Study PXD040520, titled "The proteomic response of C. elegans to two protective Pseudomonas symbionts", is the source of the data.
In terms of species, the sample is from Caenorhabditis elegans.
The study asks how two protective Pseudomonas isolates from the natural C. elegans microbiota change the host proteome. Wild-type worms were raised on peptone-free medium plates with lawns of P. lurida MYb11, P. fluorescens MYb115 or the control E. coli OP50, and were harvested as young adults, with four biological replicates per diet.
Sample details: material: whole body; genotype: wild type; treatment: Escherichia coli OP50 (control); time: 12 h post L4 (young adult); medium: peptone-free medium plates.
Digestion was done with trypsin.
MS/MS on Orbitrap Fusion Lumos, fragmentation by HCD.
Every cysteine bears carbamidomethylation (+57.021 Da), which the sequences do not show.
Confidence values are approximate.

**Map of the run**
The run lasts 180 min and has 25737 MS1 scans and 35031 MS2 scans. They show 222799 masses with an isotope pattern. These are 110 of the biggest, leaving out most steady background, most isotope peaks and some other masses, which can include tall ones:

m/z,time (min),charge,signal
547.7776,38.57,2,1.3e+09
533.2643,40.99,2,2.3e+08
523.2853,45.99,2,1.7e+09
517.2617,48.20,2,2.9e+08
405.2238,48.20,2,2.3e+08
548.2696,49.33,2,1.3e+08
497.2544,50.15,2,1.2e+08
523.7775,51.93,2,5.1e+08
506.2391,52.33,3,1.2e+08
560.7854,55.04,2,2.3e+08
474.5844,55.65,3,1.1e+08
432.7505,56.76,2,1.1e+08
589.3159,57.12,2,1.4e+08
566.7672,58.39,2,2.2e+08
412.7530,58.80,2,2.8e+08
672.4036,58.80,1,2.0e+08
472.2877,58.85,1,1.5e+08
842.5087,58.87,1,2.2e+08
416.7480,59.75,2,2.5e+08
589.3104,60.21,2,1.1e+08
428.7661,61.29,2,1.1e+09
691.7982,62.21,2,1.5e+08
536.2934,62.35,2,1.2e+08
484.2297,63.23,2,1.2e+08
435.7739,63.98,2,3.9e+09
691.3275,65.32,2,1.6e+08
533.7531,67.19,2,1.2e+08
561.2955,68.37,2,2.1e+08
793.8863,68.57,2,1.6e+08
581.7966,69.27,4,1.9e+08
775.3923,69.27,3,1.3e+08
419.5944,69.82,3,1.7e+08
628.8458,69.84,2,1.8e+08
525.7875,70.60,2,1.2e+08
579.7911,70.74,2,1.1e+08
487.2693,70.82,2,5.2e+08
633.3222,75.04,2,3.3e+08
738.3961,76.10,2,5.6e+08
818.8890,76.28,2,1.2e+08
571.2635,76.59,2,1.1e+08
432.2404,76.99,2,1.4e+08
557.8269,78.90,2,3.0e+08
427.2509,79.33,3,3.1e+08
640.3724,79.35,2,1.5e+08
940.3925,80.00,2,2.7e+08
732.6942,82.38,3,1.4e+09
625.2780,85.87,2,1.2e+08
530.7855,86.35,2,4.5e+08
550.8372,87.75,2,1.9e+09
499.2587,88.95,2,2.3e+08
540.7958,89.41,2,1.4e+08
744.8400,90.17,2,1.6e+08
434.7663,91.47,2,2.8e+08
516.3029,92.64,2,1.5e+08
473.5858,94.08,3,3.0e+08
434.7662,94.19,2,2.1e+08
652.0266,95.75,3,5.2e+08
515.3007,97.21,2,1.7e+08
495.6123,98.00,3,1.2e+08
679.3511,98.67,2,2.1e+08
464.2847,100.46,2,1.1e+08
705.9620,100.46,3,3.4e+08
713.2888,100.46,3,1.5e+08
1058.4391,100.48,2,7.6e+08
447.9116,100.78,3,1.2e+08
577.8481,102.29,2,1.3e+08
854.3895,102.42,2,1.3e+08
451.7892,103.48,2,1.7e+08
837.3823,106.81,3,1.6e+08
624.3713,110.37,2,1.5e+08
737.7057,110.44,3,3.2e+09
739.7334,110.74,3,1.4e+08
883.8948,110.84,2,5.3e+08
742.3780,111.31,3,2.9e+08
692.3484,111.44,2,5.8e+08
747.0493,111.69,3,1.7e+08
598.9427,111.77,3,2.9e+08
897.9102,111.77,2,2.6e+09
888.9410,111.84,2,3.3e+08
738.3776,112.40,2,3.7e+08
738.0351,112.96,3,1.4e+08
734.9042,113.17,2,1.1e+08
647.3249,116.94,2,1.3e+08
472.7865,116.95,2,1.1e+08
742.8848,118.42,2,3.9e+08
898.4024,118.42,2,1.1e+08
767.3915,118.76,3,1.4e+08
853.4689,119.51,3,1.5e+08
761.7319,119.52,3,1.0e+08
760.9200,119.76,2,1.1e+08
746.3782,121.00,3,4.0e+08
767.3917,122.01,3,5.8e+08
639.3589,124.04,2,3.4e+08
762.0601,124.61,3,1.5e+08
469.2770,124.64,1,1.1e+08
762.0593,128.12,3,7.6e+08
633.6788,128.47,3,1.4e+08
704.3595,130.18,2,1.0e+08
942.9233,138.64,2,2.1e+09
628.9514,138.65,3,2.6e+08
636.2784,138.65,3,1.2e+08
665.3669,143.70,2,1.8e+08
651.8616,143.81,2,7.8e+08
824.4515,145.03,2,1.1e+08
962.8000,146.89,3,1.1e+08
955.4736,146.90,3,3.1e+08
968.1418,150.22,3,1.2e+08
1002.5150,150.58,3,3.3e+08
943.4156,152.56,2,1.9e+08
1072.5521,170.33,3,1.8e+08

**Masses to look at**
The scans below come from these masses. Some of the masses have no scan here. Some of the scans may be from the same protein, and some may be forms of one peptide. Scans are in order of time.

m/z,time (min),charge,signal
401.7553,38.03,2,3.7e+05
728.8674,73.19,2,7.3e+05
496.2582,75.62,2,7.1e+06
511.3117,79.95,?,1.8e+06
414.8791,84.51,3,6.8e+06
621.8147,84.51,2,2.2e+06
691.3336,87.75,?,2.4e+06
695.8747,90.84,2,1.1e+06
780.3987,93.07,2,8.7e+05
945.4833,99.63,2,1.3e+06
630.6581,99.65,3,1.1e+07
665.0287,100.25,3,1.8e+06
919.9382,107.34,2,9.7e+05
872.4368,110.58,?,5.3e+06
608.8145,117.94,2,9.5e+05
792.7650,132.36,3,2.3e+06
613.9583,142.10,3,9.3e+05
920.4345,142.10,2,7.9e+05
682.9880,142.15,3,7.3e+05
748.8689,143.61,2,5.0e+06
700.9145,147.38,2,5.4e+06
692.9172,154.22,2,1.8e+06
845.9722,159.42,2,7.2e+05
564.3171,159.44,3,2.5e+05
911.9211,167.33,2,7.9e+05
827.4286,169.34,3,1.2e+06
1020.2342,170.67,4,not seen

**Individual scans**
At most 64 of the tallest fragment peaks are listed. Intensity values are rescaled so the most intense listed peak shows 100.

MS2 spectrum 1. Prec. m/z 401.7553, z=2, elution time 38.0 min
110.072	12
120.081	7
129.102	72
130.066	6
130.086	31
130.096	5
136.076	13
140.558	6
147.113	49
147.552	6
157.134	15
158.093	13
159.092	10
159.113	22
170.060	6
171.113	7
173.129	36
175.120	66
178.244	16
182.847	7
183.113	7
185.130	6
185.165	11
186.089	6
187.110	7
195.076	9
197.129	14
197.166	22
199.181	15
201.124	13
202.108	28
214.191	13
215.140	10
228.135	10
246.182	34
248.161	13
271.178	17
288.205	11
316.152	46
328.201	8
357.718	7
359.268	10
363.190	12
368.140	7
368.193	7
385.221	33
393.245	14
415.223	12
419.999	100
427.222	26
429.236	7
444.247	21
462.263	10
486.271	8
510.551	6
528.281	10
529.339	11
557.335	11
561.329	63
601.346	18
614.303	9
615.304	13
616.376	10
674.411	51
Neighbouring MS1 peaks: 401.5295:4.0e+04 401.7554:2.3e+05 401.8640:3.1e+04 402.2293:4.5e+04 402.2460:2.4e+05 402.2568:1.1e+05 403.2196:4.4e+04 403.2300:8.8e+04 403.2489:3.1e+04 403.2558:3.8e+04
Marked peaks: [(129.102, "y1-H2O"), (561.329, "y5"), (674.411, "y6"), (147.113, "y1"), (316.152, "int ISD"), (246.182, "y2"), (130.086, "y1-NH3"), (427.222, "b4-NH3"), (444.247, "b4"), (393.245, "precursor-NH3 2+"), (214.191, "a2"), (415.223, "int SDIV"), (557.335, "b5"), (529.339, "a5"), (359.268, "y3"), (429.236, "int ISDI")]
Candidate: KISDIVK (prob. 80%)
Protein: Aspartate aminotransferase (got-2.2, Q17994), if the peptide is right

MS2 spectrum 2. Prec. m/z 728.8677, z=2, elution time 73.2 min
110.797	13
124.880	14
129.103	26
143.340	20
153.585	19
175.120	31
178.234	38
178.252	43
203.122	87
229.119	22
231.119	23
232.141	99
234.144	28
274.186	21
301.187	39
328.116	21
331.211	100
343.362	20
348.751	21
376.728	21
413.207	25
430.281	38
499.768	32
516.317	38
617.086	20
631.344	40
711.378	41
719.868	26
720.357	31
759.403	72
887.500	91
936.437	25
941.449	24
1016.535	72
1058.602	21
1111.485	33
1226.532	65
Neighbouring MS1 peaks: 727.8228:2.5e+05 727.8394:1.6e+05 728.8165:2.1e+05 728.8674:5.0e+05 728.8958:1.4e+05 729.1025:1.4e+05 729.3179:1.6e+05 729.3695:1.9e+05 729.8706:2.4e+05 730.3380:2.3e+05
Marked peaks: [(887.500, "y7"), (1016.535, "y8"), (759.403, "y6"), (631.344, "y5"), (516.317, "y4"), (499.768, "y8-H2O 2+"), (720.357, "precursor-NH3 2+"), (175.120, "y1"), (719.868, "precursor-H2O 2+"), (328.116, "b3"), (274.186, "y2")]
Candidate: [Gln->pyro-Glu]-QSELEKQDEIVR (prob. 99%)
Protein: F-actin-capping protein subunit beta (cap-2, P34686)

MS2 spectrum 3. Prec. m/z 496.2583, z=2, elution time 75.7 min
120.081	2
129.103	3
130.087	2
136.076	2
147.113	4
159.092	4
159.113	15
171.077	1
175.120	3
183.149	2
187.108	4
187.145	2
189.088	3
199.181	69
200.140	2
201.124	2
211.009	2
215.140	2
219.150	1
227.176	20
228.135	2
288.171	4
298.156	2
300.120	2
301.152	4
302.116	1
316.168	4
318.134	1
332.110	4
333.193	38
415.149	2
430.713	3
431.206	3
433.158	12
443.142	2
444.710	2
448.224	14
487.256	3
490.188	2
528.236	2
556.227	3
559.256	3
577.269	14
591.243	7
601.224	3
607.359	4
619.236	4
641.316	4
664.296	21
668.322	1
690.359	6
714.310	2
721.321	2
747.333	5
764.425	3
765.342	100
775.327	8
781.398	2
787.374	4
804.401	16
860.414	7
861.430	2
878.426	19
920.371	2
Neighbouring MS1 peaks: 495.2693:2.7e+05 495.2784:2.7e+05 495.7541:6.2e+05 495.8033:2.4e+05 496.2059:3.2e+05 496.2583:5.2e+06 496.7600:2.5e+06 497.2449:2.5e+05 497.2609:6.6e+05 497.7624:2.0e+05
Marked peaks: [(765.342, "y6"), (199.181, "a2"), (333.193, "y2"), (664.296, "y5"), (227.176, "b2"), (878.426, "y7"), (577.269, "y4"), (448.224, "y3"), (433.158, "int TSED"), (860.414, "y7-H2O"), (747.333, "y6-H2O"), (316.168, "y2-NH3"), (332.110, "int SED"), (641.316, "b6-H2O"), (147.113, "y1"), (159.092, "imm W"), (189.088, "int TS"), (129.103, "y1-H2O"), (430.713, "y7-H2O 2+"), (487.256, "precursor-H2O 2+"), (559.256, "y4-H2O"), (431.206, "y7-NH3 2+"), (215.140, "int LT"), (187.145, "int LT-CO"), (130.087, "y1-NH3"), (171.077, "int TS-H2O"), (302.116, "int DW")]
Candidate: LLTSEDWK (prob. 99%)
Protein: Importin N-terminal domain-containing protein (imb-3, Q9N5V3)

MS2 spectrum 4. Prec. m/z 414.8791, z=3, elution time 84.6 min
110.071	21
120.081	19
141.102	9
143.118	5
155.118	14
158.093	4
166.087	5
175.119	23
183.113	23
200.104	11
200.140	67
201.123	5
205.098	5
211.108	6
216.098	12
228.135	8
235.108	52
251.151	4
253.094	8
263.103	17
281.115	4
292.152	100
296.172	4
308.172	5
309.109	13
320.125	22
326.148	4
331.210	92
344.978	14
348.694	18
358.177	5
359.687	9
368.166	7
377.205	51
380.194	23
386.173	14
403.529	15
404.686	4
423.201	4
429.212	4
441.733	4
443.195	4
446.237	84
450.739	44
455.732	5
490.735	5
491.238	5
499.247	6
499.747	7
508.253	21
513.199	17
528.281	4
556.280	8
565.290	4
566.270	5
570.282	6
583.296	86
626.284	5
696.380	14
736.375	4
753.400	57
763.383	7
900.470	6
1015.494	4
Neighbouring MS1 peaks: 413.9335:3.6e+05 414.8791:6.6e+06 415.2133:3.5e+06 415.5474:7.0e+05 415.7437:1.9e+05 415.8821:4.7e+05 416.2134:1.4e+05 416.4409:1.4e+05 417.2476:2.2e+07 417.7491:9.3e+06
Marked peaks: [(292.152, "y5 2+"), (331.210, "y3"), (583.296, "y5"), (446.237, "y4"), (200.140, "a2"), (753.400, "y7"), (235.108, "int DF-CO"), (377.205, "y7 2+"), (450.739, "y8 2+"), (175.119, "y1"), (320.125, "int DFG"), (110.071, "imm H"), (508.253, "y9 2+"), (120.081, "imm F"), (348.694, "y6 2+"), (263.103, "int DF"), (696.380, "y6"), (228.135, "b2"), (253.094, "int HD"), (556.280, "y10-NH3 2+"), (499.747, "y9-H2O 2+ 13C"), (499.247, "y9-H2O 2+"), (211.108, "b2-NH3"), (900.470, "y8"), (308.172, "int GLH"), (566.270, "y5-NH3"), (205.098, "int FG"), (441.733, "y8-H2O 2+"), (429.212, "y4-NH3"), (736.375, "y7-NH3"), (423.201, "int GLHD"), (565.290, "y5-H2O"), (251.151, "int LH"), (1015.494, "y9"), (158.093, "y1-NH3")]
Candidate: NLDFGLHDGVR (prob. 99%)
Protein: Importin N-terminal domain-containing protein (imb-3, Q9N5V3)

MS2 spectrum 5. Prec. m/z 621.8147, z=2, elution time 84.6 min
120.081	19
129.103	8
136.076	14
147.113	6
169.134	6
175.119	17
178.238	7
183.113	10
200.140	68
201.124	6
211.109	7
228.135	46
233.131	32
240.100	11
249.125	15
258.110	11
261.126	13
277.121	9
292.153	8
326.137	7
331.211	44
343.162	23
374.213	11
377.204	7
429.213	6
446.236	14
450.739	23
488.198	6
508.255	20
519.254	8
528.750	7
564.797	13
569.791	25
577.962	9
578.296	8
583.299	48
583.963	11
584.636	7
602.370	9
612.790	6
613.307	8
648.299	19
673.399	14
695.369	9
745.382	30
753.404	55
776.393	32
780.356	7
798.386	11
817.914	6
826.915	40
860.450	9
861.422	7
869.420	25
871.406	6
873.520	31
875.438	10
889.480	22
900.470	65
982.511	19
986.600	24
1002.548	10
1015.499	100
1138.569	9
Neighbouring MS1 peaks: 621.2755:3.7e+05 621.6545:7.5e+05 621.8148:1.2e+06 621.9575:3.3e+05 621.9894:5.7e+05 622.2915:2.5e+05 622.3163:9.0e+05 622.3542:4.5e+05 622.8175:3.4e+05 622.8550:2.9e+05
Same neutral mass as scan 4, in a different charge state and at about the same time. Shared peaks include that scan's y5, y5 2+, y7, y7 2+, y8, y8 2+, y9 and y9 2+.
Marked peaks: [(1015.499, "y9"), (200.140, "a2"), (900.470, "y8"), (753.404, "y7"), (583.299, "y5"), (228.135, "b2"), (331.211, "y3"), (450.739, "y8 2+"), (343.162, "b3"), (508.255, "y9 2+"), (120.081, "imm F"), (175.119, "y1"), (446.236, "y4"), (564.797, "y10 2+"), (292.153, "y5 2+"), (613.307, "precursor-NH3 2+"), (377.204, "y7 2+"), (211.109, "b2-NH3"), (326.137, "b3-NH3"), (429.213, "y4-NH3")]
Candidate: NLDFGLHDGVR (prob. 99%)
Protein: Importin N-terminal domain-containing protein (imb-3, Q9N5V3)

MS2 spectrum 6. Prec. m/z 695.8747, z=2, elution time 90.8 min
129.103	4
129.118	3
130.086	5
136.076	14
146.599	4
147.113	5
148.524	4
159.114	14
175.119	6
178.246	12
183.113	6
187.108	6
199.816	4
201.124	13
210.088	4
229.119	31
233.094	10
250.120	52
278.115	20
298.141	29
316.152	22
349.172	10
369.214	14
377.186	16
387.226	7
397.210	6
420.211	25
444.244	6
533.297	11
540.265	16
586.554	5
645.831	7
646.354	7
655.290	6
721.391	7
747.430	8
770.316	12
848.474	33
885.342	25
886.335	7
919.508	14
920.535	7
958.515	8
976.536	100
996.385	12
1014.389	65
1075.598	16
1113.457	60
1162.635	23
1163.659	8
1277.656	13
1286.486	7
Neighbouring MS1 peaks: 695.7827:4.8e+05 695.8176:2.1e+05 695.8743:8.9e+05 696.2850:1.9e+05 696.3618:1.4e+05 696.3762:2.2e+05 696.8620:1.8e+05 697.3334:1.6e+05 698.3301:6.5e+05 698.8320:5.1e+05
Marked peaks: [(976.536, "y10"), (848.474, "y8"), (229.119, "b2"), (298.141, "b3-H2O"), (420.211, "y4"), (1162.635, "y12"), (316.152, "b3"), (1075.598, "y11"), (159.114, "int SV-CO"), (919.508, "y9"), (1277.656, "y13"), (201.124, "a2"), (533.297, "y5"), (349.172, "y3"), (747.430, "y7"), (958.515, "y10-H2O"), (387.226, "int ATTL"), (397.210, "b4-H2O"), (187.108, "int SV"), (147.113, "y1"), (130.086, "y1-NH3"), (129.103, "y1-H2O")]
Candidate: IDSVGATTLIASDK (prob. 99%)
Protein: Cation-transporting P-type ATPase N-terminal domain-containing protein (catp-3, O16331)

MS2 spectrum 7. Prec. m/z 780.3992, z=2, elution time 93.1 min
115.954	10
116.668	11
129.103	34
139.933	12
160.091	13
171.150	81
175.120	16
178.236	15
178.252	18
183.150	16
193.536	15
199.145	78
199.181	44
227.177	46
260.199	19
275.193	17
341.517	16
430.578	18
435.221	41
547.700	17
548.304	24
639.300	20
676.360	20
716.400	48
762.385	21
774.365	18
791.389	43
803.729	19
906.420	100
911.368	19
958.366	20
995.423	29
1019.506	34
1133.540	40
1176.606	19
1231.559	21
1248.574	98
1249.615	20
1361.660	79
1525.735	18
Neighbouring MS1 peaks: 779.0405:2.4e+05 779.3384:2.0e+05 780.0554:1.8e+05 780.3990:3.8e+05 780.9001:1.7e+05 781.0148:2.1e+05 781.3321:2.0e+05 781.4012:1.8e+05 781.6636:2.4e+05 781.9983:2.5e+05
Marked peaks: [(906.420, "y8"), (1248.574, "y11"), (171.150, "a2"), (1361.660, "y12"), (199.145, "b2"), (791.389, "y7"), (435.221, "y4"), (1133.540, "y10"), (129.103, "y1-H2O"), (1019.506, "y9"), (548.304, "y5"), (1231.559, "y11-NH3"), (676.360, "y6"), (774.365, "y7-NH3")]
Candidate: VVIDNIDDQLNSSK (prob. 99%)
Protein: Ground-like domain-containing protein (grl-7, O18015)

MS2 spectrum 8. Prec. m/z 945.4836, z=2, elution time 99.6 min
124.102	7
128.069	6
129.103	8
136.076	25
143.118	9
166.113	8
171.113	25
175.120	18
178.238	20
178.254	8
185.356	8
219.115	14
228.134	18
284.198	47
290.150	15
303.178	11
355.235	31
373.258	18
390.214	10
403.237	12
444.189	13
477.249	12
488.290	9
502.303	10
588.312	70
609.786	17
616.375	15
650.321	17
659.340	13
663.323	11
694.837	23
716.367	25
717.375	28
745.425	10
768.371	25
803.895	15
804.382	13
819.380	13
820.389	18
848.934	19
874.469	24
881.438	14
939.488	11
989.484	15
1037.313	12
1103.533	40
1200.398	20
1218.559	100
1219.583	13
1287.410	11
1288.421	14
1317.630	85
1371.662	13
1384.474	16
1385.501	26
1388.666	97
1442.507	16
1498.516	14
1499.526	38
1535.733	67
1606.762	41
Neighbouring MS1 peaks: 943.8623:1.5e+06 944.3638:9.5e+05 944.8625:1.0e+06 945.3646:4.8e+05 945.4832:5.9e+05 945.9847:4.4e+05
Marked peaks: [(1218.559, "y10"), (1388.666, "y12"), (1317.630, "y11"), (1535.733, "y13"), (284.198, "b3"), (1606.762, "y14"), (1103.533, "y9"), (355.235, "b4"), (171.113, "b2"), (768.371, "y13 2+"), (874.469, "y7"), (694.837, "y12 2+"), (175.120, "y1"), (373.258, "y3"), (609.786, "y10 2+"), (650.321, "y11-H2O 2+"), (290.150, "int AFA"), (616.375, "y5"), (989.484, "y8"), (803.895, "y14 2+"), (219.115, "int AF"), (1371.662, "y12-NH3"), (403.237, "int IAFA"), (502.303, "b5"), (745.425, "y6"), (143.118, "a2"), (488.290, "y4")]
Candidate: AVIAFAVDNDEEKDVVR (prob. 99%)
Protein: Importin N-terminal domain-containing protein (imb-3, Q9N5V3)

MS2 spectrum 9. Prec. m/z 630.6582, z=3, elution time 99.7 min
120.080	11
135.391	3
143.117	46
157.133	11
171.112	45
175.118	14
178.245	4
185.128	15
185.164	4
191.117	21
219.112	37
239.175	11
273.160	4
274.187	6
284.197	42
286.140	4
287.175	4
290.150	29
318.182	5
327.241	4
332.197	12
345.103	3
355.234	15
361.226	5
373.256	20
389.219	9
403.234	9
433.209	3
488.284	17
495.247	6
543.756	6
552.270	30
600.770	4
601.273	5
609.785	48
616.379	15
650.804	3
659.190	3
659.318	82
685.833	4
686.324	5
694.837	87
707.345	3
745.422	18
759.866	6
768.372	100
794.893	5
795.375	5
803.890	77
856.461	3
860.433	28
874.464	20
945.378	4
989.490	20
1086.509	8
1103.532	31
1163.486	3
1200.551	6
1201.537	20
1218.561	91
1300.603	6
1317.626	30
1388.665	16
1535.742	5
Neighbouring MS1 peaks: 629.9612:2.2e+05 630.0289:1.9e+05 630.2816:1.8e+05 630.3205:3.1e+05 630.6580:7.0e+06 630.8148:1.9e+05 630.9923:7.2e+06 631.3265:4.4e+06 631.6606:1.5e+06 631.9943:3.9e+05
The same neutral mass as scan 8, in a different charge state and at about the same time. Recurring here: that scan's y10, y10 2+, y11, y12, y12 2+, y13, y13 2+ and y14 2+.
Marked peaks: [(768.372, "y13 2+"), (1218.561, "y10"), (694.837, "y12 2+"), (659.318, "y11 2+"), (803.890, "y14 2+"), (609.785, "y10 2+"), (143.117, "a2"), (171.112, "b2"), (284.197, "b3"), (219.112, "int AF"), (1103.532, "y9"), (1317.626, "y11"), (552.270, "y9 2+"), (290.150, "int AFA"), (860.433, "y15 2+"), (191.117, "int AF-CO"), (1201.537, "y10-NH3"), (874.464, "y7"), (373.256, "y3"), (989.490, "y8"), (745.422, "y6"), (488.284, "y4"), (1388.665, "y12"), (185.128, "int IA"), (355.234, "b4"), (616.379, "y5"), (175.118, "y1"), (332.197, "int IAF"), (157.133, "int IA-CO"), (120.080, "imm F"), (403.234, "int IAFA"), (389.219, "int AFAV"), (1086.509, "y9-NH3"), (274.187, "y2"), (1300.603, "y11-NH3"), (495.247, "y8 2+"), (543.756, "y9-NH3 2+"), (1200.551, "y10-H2O"), (686.324, "y12-NH3 2+"), (318.182, "int FAV"), (601.273, "y10-NH3 2+"), (795.375, "y14-NH3 2+"), (1535.742, "y13"), (327.241, "a4"), (685.833, "y12-H2O 2+"), (286.140, "int AVD"), (856.461, "y7-H2O"), (345.103, "int DND"), (433.209, "int FAVD"), (650.804, "y11-NH3 2+")]
Candidate: AVIAFAVDNDEEKDVVR (prob. 99%)
Protein: Importin N-terminal domain-containing protein (imb-3, Q9N5V3)

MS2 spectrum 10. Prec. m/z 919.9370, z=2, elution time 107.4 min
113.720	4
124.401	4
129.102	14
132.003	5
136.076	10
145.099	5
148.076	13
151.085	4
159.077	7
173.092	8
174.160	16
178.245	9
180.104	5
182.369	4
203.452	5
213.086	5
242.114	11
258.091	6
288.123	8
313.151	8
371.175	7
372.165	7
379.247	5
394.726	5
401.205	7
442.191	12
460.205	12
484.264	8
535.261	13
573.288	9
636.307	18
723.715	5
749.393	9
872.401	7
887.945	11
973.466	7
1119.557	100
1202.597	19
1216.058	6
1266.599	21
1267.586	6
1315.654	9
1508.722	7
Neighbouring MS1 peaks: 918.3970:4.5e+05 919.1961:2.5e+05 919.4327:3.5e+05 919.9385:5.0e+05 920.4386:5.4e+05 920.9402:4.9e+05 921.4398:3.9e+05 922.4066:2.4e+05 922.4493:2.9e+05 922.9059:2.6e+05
Marked peaks: [(1119.557, "y9"), (1266.599, "y10"), (1202.597, "y10-CH4SO"), (636.307, "y5"), (129.102, "y1-H2O"), (535.261, "y4"), (442.191, "b5-H2O"), (460.205, "b5"), (242.114, "b3-H2O"), (887.945, "precursor-CH4SO 2+"), (573.288, "b6"), (749.393, "y6"), (313.151, "b4-H2O"), (173.092, "b2"), (288.123, "int SAE"), (484.264, "int PCLL"), (401.205, "int SAEI"), (1508.722, "y12"), (159.077, "int AS"), (371.175, "int PCL"), (258.091, "int PC"), (145.099, "a2")]
Candidate: TASAEIM[Oxidation]PCLLTCVEK (prob. 99%)
Protein: Importin N-terminal domain-containing protein (imb-3, Q9N5V3)

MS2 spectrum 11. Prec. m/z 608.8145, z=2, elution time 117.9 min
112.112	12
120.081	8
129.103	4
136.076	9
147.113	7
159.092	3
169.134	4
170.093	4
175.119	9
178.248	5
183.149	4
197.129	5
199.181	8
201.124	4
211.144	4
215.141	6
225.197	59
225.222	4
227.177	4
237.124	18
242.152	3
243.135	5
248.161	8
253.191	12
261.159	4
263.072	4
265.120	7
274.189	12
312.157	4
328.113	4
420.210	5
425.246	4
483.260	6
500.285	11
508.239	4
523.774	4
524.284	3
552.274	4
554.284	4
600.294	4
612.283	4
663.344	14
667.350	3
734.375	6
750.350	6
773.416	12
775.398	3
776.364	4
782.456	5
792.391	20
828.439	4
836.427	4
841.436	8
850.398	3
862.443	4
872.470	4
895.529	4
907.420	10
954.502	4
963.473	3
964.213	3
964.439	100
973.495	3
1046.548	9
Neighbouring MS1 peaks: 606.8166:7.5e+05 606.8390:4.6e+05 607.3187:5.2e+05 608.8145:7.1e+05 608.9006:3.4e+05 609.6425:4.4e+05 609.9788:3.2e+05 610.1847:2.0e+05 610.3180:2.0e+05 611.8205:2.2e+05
Marked peaks: [(964.439, "y8"), (225.197, "a2"), (792.391, "y6"), (663.344, "y5"), (112.112, "a1"), (253.191, "b2"), (274.189, "y2"), (500.285, "y4"), (907.420, "y7"), (175.119, "y1"), (136.076, "imm Y"), (483.260, "y4-NH3"), (554.284, "b5")]
Candidate: [Delta:H(2)C(2)]-LLGDEYPEVR (prob. 80%)
Protein: Importin N-terminal domain-containing protein (imb-3, Q9N5V3), if the peptide is right

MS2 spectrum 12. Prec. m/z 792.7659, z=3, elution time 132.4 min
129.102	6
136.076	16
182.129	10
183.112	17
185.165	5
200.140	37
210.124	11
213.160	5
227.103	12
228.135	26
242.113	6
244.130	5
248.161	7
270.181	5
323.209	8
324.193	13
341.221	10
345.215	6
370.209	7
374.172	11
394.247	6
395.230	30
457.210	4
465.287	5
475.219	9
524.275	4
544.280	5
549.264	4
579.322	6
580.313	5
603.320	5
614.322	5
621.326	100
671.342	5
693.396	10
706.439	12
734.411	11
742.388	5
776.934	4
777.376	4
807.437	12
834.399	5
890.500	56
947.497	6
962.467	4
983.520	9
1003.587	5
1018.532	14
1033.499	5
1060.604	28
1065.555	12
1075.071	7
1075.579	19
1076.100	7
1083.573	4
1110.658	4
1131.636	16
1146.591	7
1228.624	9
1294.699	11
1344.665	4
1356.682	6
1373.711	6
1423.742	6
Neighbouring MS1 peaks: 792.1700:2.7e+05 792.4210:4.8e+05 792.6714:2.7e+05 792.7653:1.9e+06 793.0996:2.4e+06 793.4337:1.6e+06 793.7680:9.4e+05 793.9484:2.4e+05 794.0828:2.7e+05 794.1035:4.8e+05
Marked peaks: [(621.326, "y5"), (890.500, "y8"), (200.140, "a2"), (395.230, "y3"), (1060.604, "y10"), (228.135, "b2"), (1131.636, "y11"), (136.076, "imm Y"), (1018.532, "y19 2+"), (324.193, "b3-NH3"), (807.437, "b8-H2O"), (227.103, "int PE"), (1065.555, "b10-NH3"), (374.172, "int PEF"), (1294.699, "y12"), (210.124, "b2-H2O"), (734.411, "y6"), (341.221, "b3"), (693.396, "b7-NH3"), (475.219, "int PEFT"), (1228.624, "b11-NH3"), (323.209, "b3-H2O"), (370.209, "int IAAN"), (1075.071, "y20 2+"), (248.161, "y2"), (1373.711, "b13"), (394.247, "b4-H2O"), (1356.682, "b13-NH3"), (579.322, "b6-H2O"), (129.102, "y1-H2O"), (1423.742, "y13"), (947.497, "y17 2+"), (465.287, "b5-H2O"), (270.181, "int GIV"), (213.160, "int VI"), (1003.587, "y9"), (614.322, "b11-H2O 2+"), (603.320, "y5-H2O"), (185.165, "int VI-CO"), (244.130, "int DK"), (580.313, "b6-NH3"), (524.275, "y4")]
Candidate: QVIAANLDKEYAGIVGLPEFTK (prob. 99%)
Protein: Aspartate aminotransferase (got-2.2, Q17994)

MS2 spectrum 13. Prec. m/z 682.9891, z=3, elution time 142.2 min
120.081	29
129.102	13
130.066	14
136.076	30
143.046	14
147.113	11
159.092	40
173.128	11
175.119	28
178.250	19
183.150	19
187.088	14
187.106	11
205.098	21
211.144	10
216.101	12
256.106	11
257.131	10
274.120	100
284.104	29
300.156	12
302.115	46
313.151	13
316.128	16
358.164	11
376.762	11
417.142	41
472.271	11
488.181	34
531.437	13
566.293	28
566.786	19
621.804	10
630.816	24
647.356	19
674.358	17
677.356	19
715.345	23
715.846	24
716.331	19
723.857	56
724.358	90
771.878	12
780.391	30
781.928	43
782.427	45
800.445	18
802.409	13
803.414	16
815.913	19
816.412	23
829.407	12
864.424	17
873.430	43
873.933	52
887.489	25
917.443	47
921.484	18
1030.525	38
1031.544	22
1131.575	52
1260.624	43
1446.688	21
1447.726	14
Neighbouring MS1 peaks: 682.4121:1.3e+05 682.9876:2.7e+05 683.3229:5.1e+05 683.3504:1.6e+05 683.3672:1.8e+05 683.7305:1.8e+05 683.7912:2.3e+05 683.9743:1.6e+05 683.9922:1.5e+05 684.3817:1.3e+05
Marked peaks: [(274.120, "a2"), (724.358, "y11 2+ 13C"), (723.857, "y11 2+"), (873.933, "y14 2+ 13C"), (1131.575, "y9"), (917.443, "y7"), (302.115, "b2"), (1260.624, "y10"), (873.430, "y14 2+"), (417.142, "b3"), (159.092, "imm W"), (1030.525, "y8"), (488.181, "b4"), (780.391, "y12 2+"), (284.104, "b2-H2O"), (175.119, "y1"), (566.293, "y9 2+"), (630.816, "y10 2+"), (715.846, "y11-NH3 2+ 13C"), (816.412, "y13 2+ 13C"), (715.345, "y11-NH3 2+"), (1446.688, "y11"), (815.913, "y13 2+"), (674.358, "y5"), (864.424, "y14-H2O 2+"), (803.414, "y6"), (316.128, "int WE"), (771.878, "y12-NH3 2+"), (300.156, "int DAI"), (621.804, "y10-H2O 2+")]
Candidate: DWDAIWETLNEENKQR (prob. 99%)
Protein: Importin N-terminal domain-containing protein (imb-3, Q9N5V3)

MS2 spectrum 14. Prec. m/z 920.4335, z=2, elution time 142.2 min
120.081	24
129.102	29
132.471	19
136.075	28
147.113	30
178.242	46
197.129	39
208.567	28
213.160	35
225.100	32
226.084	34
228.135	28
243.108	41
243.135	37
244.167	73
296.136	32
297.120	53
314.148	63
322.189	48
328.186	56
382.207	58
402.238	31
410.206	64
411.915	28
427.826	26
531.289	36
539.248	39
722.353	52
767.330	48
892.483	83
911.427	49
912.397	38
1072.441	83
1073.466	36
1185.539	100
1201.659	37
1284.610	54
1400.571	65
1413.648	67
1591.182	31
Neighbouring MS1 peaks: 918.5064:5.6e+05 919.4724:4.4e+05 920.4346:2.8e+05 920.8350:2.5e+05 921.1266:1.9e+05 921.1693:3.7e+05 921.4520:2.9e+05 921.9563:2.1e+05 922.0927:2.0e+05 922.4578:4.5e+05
Marked peaks: [(1185.539, "y10"), (1072.441, "y9"), (244.167, "y2"), (1413.648, "y12"), (410.206, "b4-NH3"), (314.148, "b3"), (1284.610, "y11"), (297.120, "b3-NH3"), (911.427, "precursor-H2O 2+"), (243.108, "b2"), (539.248, "b5-NH3"), (912.397, "y8"), (243.135, "int IE"), (531.289, "y5"), (213.160, "int VI"), (226.084, "b2-NH3"), (225.100, "b2-H2O"), (296.136, "b3-H2O"), (402.238, "y4"), (147.113, "y1"), (129.102, "y1-H2O"), (136.075, "imm Y")]
Candidate: QNAIEVICSYMESAPK (prob. 99%)
Protein: Importin N-terminal domain-containing protein (imb-3, Q9N5V3)

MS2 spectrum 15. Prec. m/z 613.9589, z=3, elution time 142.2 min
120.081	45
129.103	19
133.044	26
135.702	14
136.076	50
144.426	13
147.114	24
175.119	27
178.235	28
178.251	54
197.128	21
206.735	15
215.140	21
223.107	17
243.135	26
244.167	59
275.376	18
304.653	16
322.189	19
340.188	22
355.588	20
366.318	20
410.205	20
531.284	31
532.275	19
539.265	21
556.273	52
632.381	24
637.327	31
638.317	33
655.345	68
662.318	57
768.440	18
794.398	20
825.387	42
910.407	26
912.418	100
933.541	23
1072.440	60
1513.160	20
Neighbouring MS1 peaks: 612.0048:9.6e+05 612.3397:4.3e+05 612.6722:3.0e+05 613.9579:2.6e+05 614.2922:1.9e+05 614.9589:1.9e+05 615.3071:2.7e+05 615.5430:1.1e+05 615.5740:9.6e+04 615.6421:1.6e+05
The same neutral mass as scan 14, in a different charge state and at about the same time. The peaks in common include that scan's y1, y2, y5, y8 and y9.
Marked peaks: [(912.418, "y8"), (655.345, "b6"), (1072.440, "y9"), (244.167, "y2"), (662.318, "y6"), (556.273, "b5"), (136.076, "imm Y"), (825.387, "y7"), (638.317, "b6-NH3"), (637.327, "b6-H2O"), (531.284, "y5"), (243.135, "int IE"), (133.044, "imm C(cam)"), (147.114, "y1"), (215.140, "int IE-CO"), (410.205, "b4-NH3"), (129.103, "y1-H2O"), (768.440, "b7")]
Candidate: QNAIEVICSYMESAPK (prob. 99%)
Protein: Importin N-terminal domain-containing protein (imb-3, Q9N5V3)

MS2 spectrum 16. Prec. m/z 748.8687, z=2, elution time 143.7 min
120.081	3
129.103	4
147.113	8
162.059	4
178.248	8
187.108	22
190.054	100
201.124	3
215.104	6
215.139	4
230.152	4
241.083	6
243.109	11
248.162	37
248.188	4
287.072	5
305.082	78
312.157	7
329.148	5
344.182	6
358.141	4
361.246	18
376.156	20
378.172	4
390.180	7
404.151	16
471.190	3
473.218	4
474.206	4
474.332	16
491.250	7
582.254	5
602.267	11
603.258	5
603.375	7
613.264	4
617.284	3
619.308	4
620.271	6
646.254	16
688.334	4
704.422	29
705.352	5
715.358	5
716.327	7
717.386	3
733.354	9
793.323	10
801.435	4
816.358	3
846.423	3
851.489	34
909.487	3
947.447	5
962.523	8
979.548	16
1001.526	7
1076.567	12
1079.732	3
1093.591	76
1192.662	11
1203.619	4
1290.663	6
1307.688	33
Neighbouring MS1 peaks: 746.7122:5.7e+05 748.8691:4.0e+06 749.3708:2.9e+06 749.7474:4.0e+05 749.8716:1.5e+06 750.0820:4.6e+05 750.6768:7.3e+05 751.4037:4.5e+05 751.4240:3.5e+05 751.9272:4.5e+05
Marked peaks: [(190.054, "b1"), (305.082, "b2"), (1093.591, "y9"), (248.162, "y2"), (851.489, "y7"), (1307.688, "y11"), (704.422, "y6"), (187.108, "int DV-CO"), (376.156, "a3"), (361.246, "y3"), (404.151, "b3"), (646.254, "b5"), (474.332, "y4"), (979.548, "y8"), (1076.567, "y9-NH3"), (1192.662, "y10"), (243.109, "int NQ"), (793.323, "b6"), (147.113, "y1"), (962.523, "y8-NH3"), (390.180, "int NQF"), (491.250, "int FTEL"), (603.375, "y5"), (1290.663, "y11-NH3"), (344.182, "int TEL"), (241.083, "b2-CH4SO"), (215.104, "int DV"), (582.254, "b5-CH4SO"), (287.072, "b2-H2O"), (329.148, "int DVN"), (230.152, "y2-H2O"), (162.059, "a1"), (215.139, "int IT"), (129.103, "y1-H2O"), (120.081, "imm F")]
Candidate: [Acetyl]-M[Oxidation]DVNQFTELITK (prob. 99%)
Protein: Importin N-terminal domain-containing protein (imb-3, Q9N5V3)

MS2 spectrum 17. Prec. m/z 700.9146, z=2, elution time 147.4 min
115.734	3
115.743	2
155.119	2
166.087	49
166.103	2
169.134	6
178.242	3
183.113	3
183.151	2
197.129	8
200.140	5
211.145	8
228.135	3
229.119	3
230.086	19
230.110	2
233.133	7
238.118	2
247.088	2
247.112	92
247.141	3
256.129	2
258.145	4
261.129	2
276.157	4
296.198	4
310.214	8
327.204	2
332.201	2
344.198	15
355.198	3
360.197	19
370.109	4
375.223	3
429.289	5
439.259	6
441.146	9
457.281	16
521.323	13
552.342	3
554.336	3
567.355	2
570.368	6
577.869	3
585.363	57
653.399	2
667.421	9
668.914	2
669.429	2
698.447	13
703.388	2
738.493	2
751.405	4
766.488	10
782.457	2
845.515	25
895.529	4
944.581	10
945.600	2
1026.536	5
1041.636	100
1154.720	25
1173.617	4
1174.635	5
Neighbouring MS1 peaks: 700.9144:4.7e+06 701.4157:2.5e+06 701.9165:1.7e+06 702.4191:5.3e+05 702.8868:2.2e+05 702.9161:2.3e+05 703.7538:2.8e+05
Marked peaks: [(1041.636, "y9"), (247.112, "b2"), (585.363, "y5"), (845.515, "y7"), (1154.720, "y10"), (360.197, "b3"), (457.281, "int LPVF"), (344.198, "int PVF"), (521.323, "y9 2+"), (698.447, "y6"), (944.581, "y8"), (667.421, "int PVFLPL"), (310.214, "int LPV"), (211.145, "int LP"), (197.129, "int PV"), (233.133, "int M[Oxidation]L-CO"), (439.259, "int PLVE"), (169.134, "int PV-CO"), (296.198, "b3-CH4SO"), (258.145, "y2-H2O"), (276.157, "y2"), (375.223, "y3"), (554.336, "int PVFLP"), (577.869, "y10 2+"), (183.113, "b2-CH4SO"), (229.119, "int VE"), (261.129, "int M[Oxidation]L"), (567.355, "y5-H2O"), (183.151, "int LP-CO"), (703.388, "b6"), (332.201, "a3"), (668.914, "precursor-CH4SO 2+")]
Candidate: VM[Oxidation]LPVFLPLVEK (prob. 99%)
Protein: Importin N-terminal domain-containing protein (imb-3, Q9N5V3)

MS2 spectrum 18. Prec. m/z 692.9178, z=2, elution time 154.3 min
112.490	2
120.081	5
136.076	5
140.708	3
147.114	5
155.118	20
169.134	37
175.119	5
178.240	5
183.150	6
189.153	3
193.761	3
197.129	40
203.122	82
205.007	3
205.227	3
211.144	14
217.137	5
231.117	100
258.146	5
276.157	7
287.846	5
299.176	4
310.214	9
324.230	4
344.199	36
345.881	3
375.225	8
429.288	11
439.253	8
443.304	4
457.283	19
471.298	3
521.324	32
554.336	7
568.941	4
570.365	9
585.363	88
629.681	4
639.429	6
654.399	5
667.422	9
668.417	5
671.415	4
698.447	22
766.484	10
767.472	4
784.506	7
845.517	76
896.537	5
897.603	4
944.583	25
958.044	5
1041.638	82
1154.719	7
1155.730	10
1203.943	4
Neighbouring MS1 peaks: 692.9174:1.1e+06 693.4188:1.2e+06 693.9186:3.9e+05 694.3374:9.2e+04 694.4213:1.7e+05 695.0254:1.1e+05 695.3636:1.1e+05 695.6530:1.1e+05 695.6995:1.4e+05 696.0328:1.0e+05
Compared with scan 17, this peptide measures about 15.99 Da lighter. Shared peaks include scan 17's y3, y5, y6, y7, y8, y9, y9 2+ and y10. Moved by the same mass: that scan's b2 to 231.117, b3 to 344.199.
Marked peaks: [(231.117, "b2"), (585.363, "y5"), (1041.638, "y9"), (203.122, "a2"), (845.517, "y7"), (197.129, "int PV"), (169.134, "int PV-CO"), (344.199, "b3"), (521.324, "y9 2+"), (944.583, "y8"), (698.447, "y6"), (457.283, "int LPVF"), (211.144, "int LP"), (1155.730, "y10 13C"), (667.422, "int PVFLPL"), (310.214, "int LPV"), (439.253, "int PLVE"), (375.225, "y3"), (1154.719, "y10"), (554.336, "int PVFLP"), (276.157, "y2"), (183.150, "int LP-CO"), (258.146, "y2-H2O"), (120.081, "imm F"), (147.114, "y1"), (324.230, "int LPL"), (471.298, "int FLPL")]
Candidate: VMLPVFLPLVEK (prob. 99%)
Protein: Importin N-terminal domain-containing protein (imb-3, Q9N5V3)

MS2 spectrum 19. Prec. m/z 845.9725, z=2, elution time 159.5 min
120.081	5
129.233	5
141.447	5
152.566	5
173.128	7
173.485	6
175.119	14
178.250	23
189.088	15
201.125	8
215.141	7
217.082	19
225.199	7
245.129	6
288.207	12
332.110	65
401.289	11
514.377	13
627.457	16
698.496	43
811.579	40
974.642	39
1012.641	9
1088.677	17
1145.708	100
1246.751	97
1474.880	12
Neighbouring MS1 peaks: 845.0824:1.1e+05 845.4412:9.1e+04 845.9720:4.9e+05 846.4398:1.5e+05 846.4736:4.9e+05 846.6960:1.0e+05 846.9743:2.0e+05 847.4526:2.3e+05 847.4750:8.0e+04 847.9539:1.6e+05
Marked peaks: [(1145.708, "y10"), (1246.751, "y11"), (332.110, "b3"), (698.496, "y6"), (811.579, "y7"), (974.642, "y8"), (217.082, "b2"), (1088.677, "y9"), (627.457, "y5"), (189.088, "a2"), (175.119, "y1"), (514.377, "y4"), (1474.880, "y13"), (288.207, "y2"), (401.289, "y3"), (215.141, "int LT")]
Candidate: SEDLTGNYIALLILR (prob. 99%)
Protein: Importin N-terminal domain-containing protein (imb-3, Q9N5V3)

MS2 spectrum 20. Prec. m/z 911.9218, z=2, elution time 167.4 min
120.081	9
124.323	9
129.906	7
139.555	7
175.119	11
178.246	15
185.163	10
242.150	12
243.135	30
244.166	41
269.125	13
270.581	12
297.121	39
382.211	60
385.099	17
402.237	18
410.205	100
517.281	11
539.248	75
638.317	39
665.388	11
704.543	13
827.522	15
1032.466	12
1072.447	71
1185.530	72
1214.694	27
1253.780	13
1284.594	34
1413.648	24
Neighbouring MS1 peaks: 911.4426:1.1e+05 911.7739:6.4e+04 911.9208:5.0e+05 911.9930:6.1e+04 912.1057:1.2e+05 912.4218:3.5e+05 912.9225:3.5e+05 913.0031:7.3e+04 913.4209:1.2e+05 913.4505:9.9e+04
Compared with scan 14, this peptide measures about 17.02 Da lighter. Recurring here: that scan's y2, y4, y9, y10, y11 and y12. Moved by the same mass: scan 14's b3 to 297.121.
Marked peaks: [(410.205, "b4"), (539.248, "b5"), (1185.530, "y10"), (1072.447, "y9"), (382.211, "a4"), (244.166, "y2"), (297.121, "b3"), (638.317, "b6"), (1284.594, "y11"), (243.135, "int IE"), (1413.648, "y12"), (402.237, "y4"), (269.125, "a3")]
Candidate: [Gln->pyro-Glu]-QNAIEVICSYMESAPK (prob. 90%)
Protein: Importin N-terminal domain-containing protein (imb-3, Q9N5V3)

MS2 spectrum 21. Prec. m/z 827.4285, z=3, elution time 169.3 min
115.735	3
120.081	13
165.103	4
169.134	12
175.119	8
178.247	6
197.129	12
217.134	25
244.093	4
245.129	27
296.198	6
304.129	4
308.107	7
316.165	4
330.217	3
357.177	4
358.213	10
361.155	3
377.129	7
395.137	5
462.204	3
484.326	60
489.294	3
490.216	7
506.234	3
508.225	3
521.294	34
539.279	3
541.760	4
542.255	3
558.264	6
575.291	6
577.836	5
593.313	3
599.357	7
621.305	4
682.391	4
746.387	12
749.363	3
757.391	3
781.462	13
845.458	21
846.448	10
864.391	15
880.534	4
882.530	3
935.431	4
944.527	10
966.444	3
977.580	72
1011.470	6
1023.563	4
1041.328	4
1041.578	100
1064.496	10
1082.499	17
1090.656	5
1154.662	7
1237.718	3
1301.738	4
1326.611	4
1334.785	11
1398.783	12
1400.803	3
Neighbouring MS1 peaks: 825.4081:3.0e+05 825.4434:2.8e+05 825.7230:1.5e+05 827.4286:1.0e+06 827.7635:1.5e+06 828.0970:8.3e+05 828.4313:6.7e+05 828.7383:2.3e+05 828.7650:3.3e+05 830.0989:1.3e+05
Marked peaks: [(1041.578, "y9"), (977.580, "y9-CH4SO"), (484.326, "y4"), (521.294, "y9 2+"), (245.129, "int PF"), (217.134, "int PF-CO"), (845.458, "y7"), (1082.499, "b10"), (864.391, "b8"), (120.081, "imm F"), (781.462, "y7-CH4SO"), (1398.783, "y12"), (197.129, "int PV"), (746.387, "y6"), (169.134, "int PV-CO"), (1334.785, "y12-CH4SO"), (944.527, "y8"), (358.213, "int PFL"), (1064.496, "b10-H2O"), (175.119, "y1"), (490.216, "b4-H2O"), (308.107, "b2"), (377.129, "b3-H2O"), (599.357, "y5"), (1154.662, "y10"), (1011.470, "b9"), (558.264, "int PVVM[Oxidation]D"), (296.198, "int PVV"), (577.836, "y10 2+"), (395.137, "b3"), (682.391, "y6-CH4SO"), (357.177, "int LGAD"), (621.305, "b5"), (1023.563, "y9-H2O"), (1301.738, "y11"), (1326.611, "b12"), (244.093, "int GAD"), (316.165, "int FAP"), (489.294, "y9-CH4SO 2+"), (593.313, "a5"), (508.225, "b4"), (749.363, "b7"), (361.155, "int CSI")]
Candidate: FCSILGADFAPFLPVVM[Oxidation]DPVLR (prob. 99%)
Protein: Importin N-terminal domain-containing protein (imb-3, Q9N5V3)

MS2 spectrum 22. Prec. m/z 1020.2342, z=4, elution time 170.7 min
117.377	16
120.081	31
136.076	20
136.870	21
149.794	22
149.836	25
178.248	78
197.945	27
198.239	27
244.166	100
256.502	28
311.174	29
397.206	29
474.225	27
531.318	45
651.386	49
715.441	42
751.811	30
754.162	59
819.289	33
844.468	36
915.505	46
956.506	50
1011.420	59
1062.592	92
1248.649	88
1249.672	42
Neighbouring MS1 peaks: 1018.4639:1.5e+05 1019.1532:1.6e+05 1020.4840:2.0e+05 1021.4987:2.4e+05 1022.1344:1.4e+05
Marked peaks: [(244.166, "y2"), (1062.592, "y10"), (1248.649, "y12"), (651.386, "int PNVLQV"), (915.505, "y9"), (531.318, "y5"), (715.441, "y7"), (844.468, "y8"), (120.081, "imm F"), (311.174, "int VPN")]
Candidate: LMTSLVPNVLQVCNETSDEDDSDGPLGEFAELASSLPK (prob. 60%)
Protein: Importin N-terminal domain-containing protein (imb-3, Q9N5V3), if the peptide is right

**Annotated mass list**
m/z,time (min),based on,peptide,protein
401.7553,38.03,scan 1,KISDIVK (uncertain),"got-2.2, if the peptide is right"
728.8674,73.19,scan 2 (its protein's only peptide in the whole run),[Gln->pyro-Glu]-QSELEKQDEIVR,cap-2 (rests on one peptide)
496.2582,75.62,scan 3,LLTSEDWK,imb-3
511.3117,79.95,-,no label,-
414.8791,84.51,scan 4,NLDFGLHDGVR,imb-3
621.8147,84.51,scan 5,NLDFGLHDGVR,imb-3
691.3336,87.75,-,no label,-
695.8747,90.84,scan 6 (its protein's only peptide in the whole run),IDSVGATTLIASDK,catp-3 (rests on one peptide)
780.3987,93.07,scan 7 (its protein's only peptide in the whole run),VVIDNIDDQLNSSK,grl-7 (rests on one peptide)
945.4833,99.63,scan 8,AVIAFAVDNDEEKDVVR,imb-3
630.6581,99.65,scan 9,AVIAFAVDNDEEKDVVR,imb-3
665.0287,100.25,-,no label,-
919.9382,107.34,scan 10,TASAEIM[Oxidation]PCLLTCVEK,imb-3
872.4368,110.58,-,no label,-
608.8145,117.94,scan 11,[Delta:H(2)C(2)]-LLGDEYPEVR (uncertain),"imb-3, if the peptide is right"
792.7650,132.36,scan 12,QVIAANLDKEYAGIVGLPEFTK,got-2.2
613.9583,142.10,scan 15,QNAIEVICSYMESAPK,imb-3
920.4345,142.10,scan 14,QNAIEVICSYMESAPK,imb-3
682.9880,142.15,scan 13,DWDAIWETLNEENKQR,imb-3
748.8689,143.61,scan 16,[Acetyl]-M[Oxidation]DVNQFTELITK,imb-3
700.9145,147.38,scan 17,VM[Oxidation]LPVFLPLVEK,imb-3
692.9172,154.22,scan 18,VMLPVFLPLVEK,imb-3
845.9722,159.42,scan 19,SEDLTGNYIALLILR,imb-3
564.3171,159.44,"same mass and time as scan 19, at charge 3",SEDLTGNYIALLILR,imb-3
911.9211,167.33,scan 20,[Gln->pyro-Glu]-QNAIEVICSYMESAPK,imb-3
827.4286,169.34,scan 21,FCSILGADFAPFLPVVM[Oxidation]DPVLR,imb-3
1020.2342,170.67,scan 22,LMTSLVPNVLQVCNETSDEDDSDGPLGEFAELASSLPK (uncertain),"imb-3, if the peptide is right"

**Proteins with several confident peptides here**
- Scans 3, 4, 5, 8, 9, 10, 13, 14, 15, 16, 17, 18, 19, 20 and 21: 10 peptides of Importin N-terminal domain-containing protein (imb-3, Q9N5V3). These scans cover residues 1-12, 68-83, 137-151, 190-206, 272-287, 351-370, 603-624 and 700-726 of its 1092 residues. Scans 11 and 22 may belong here too.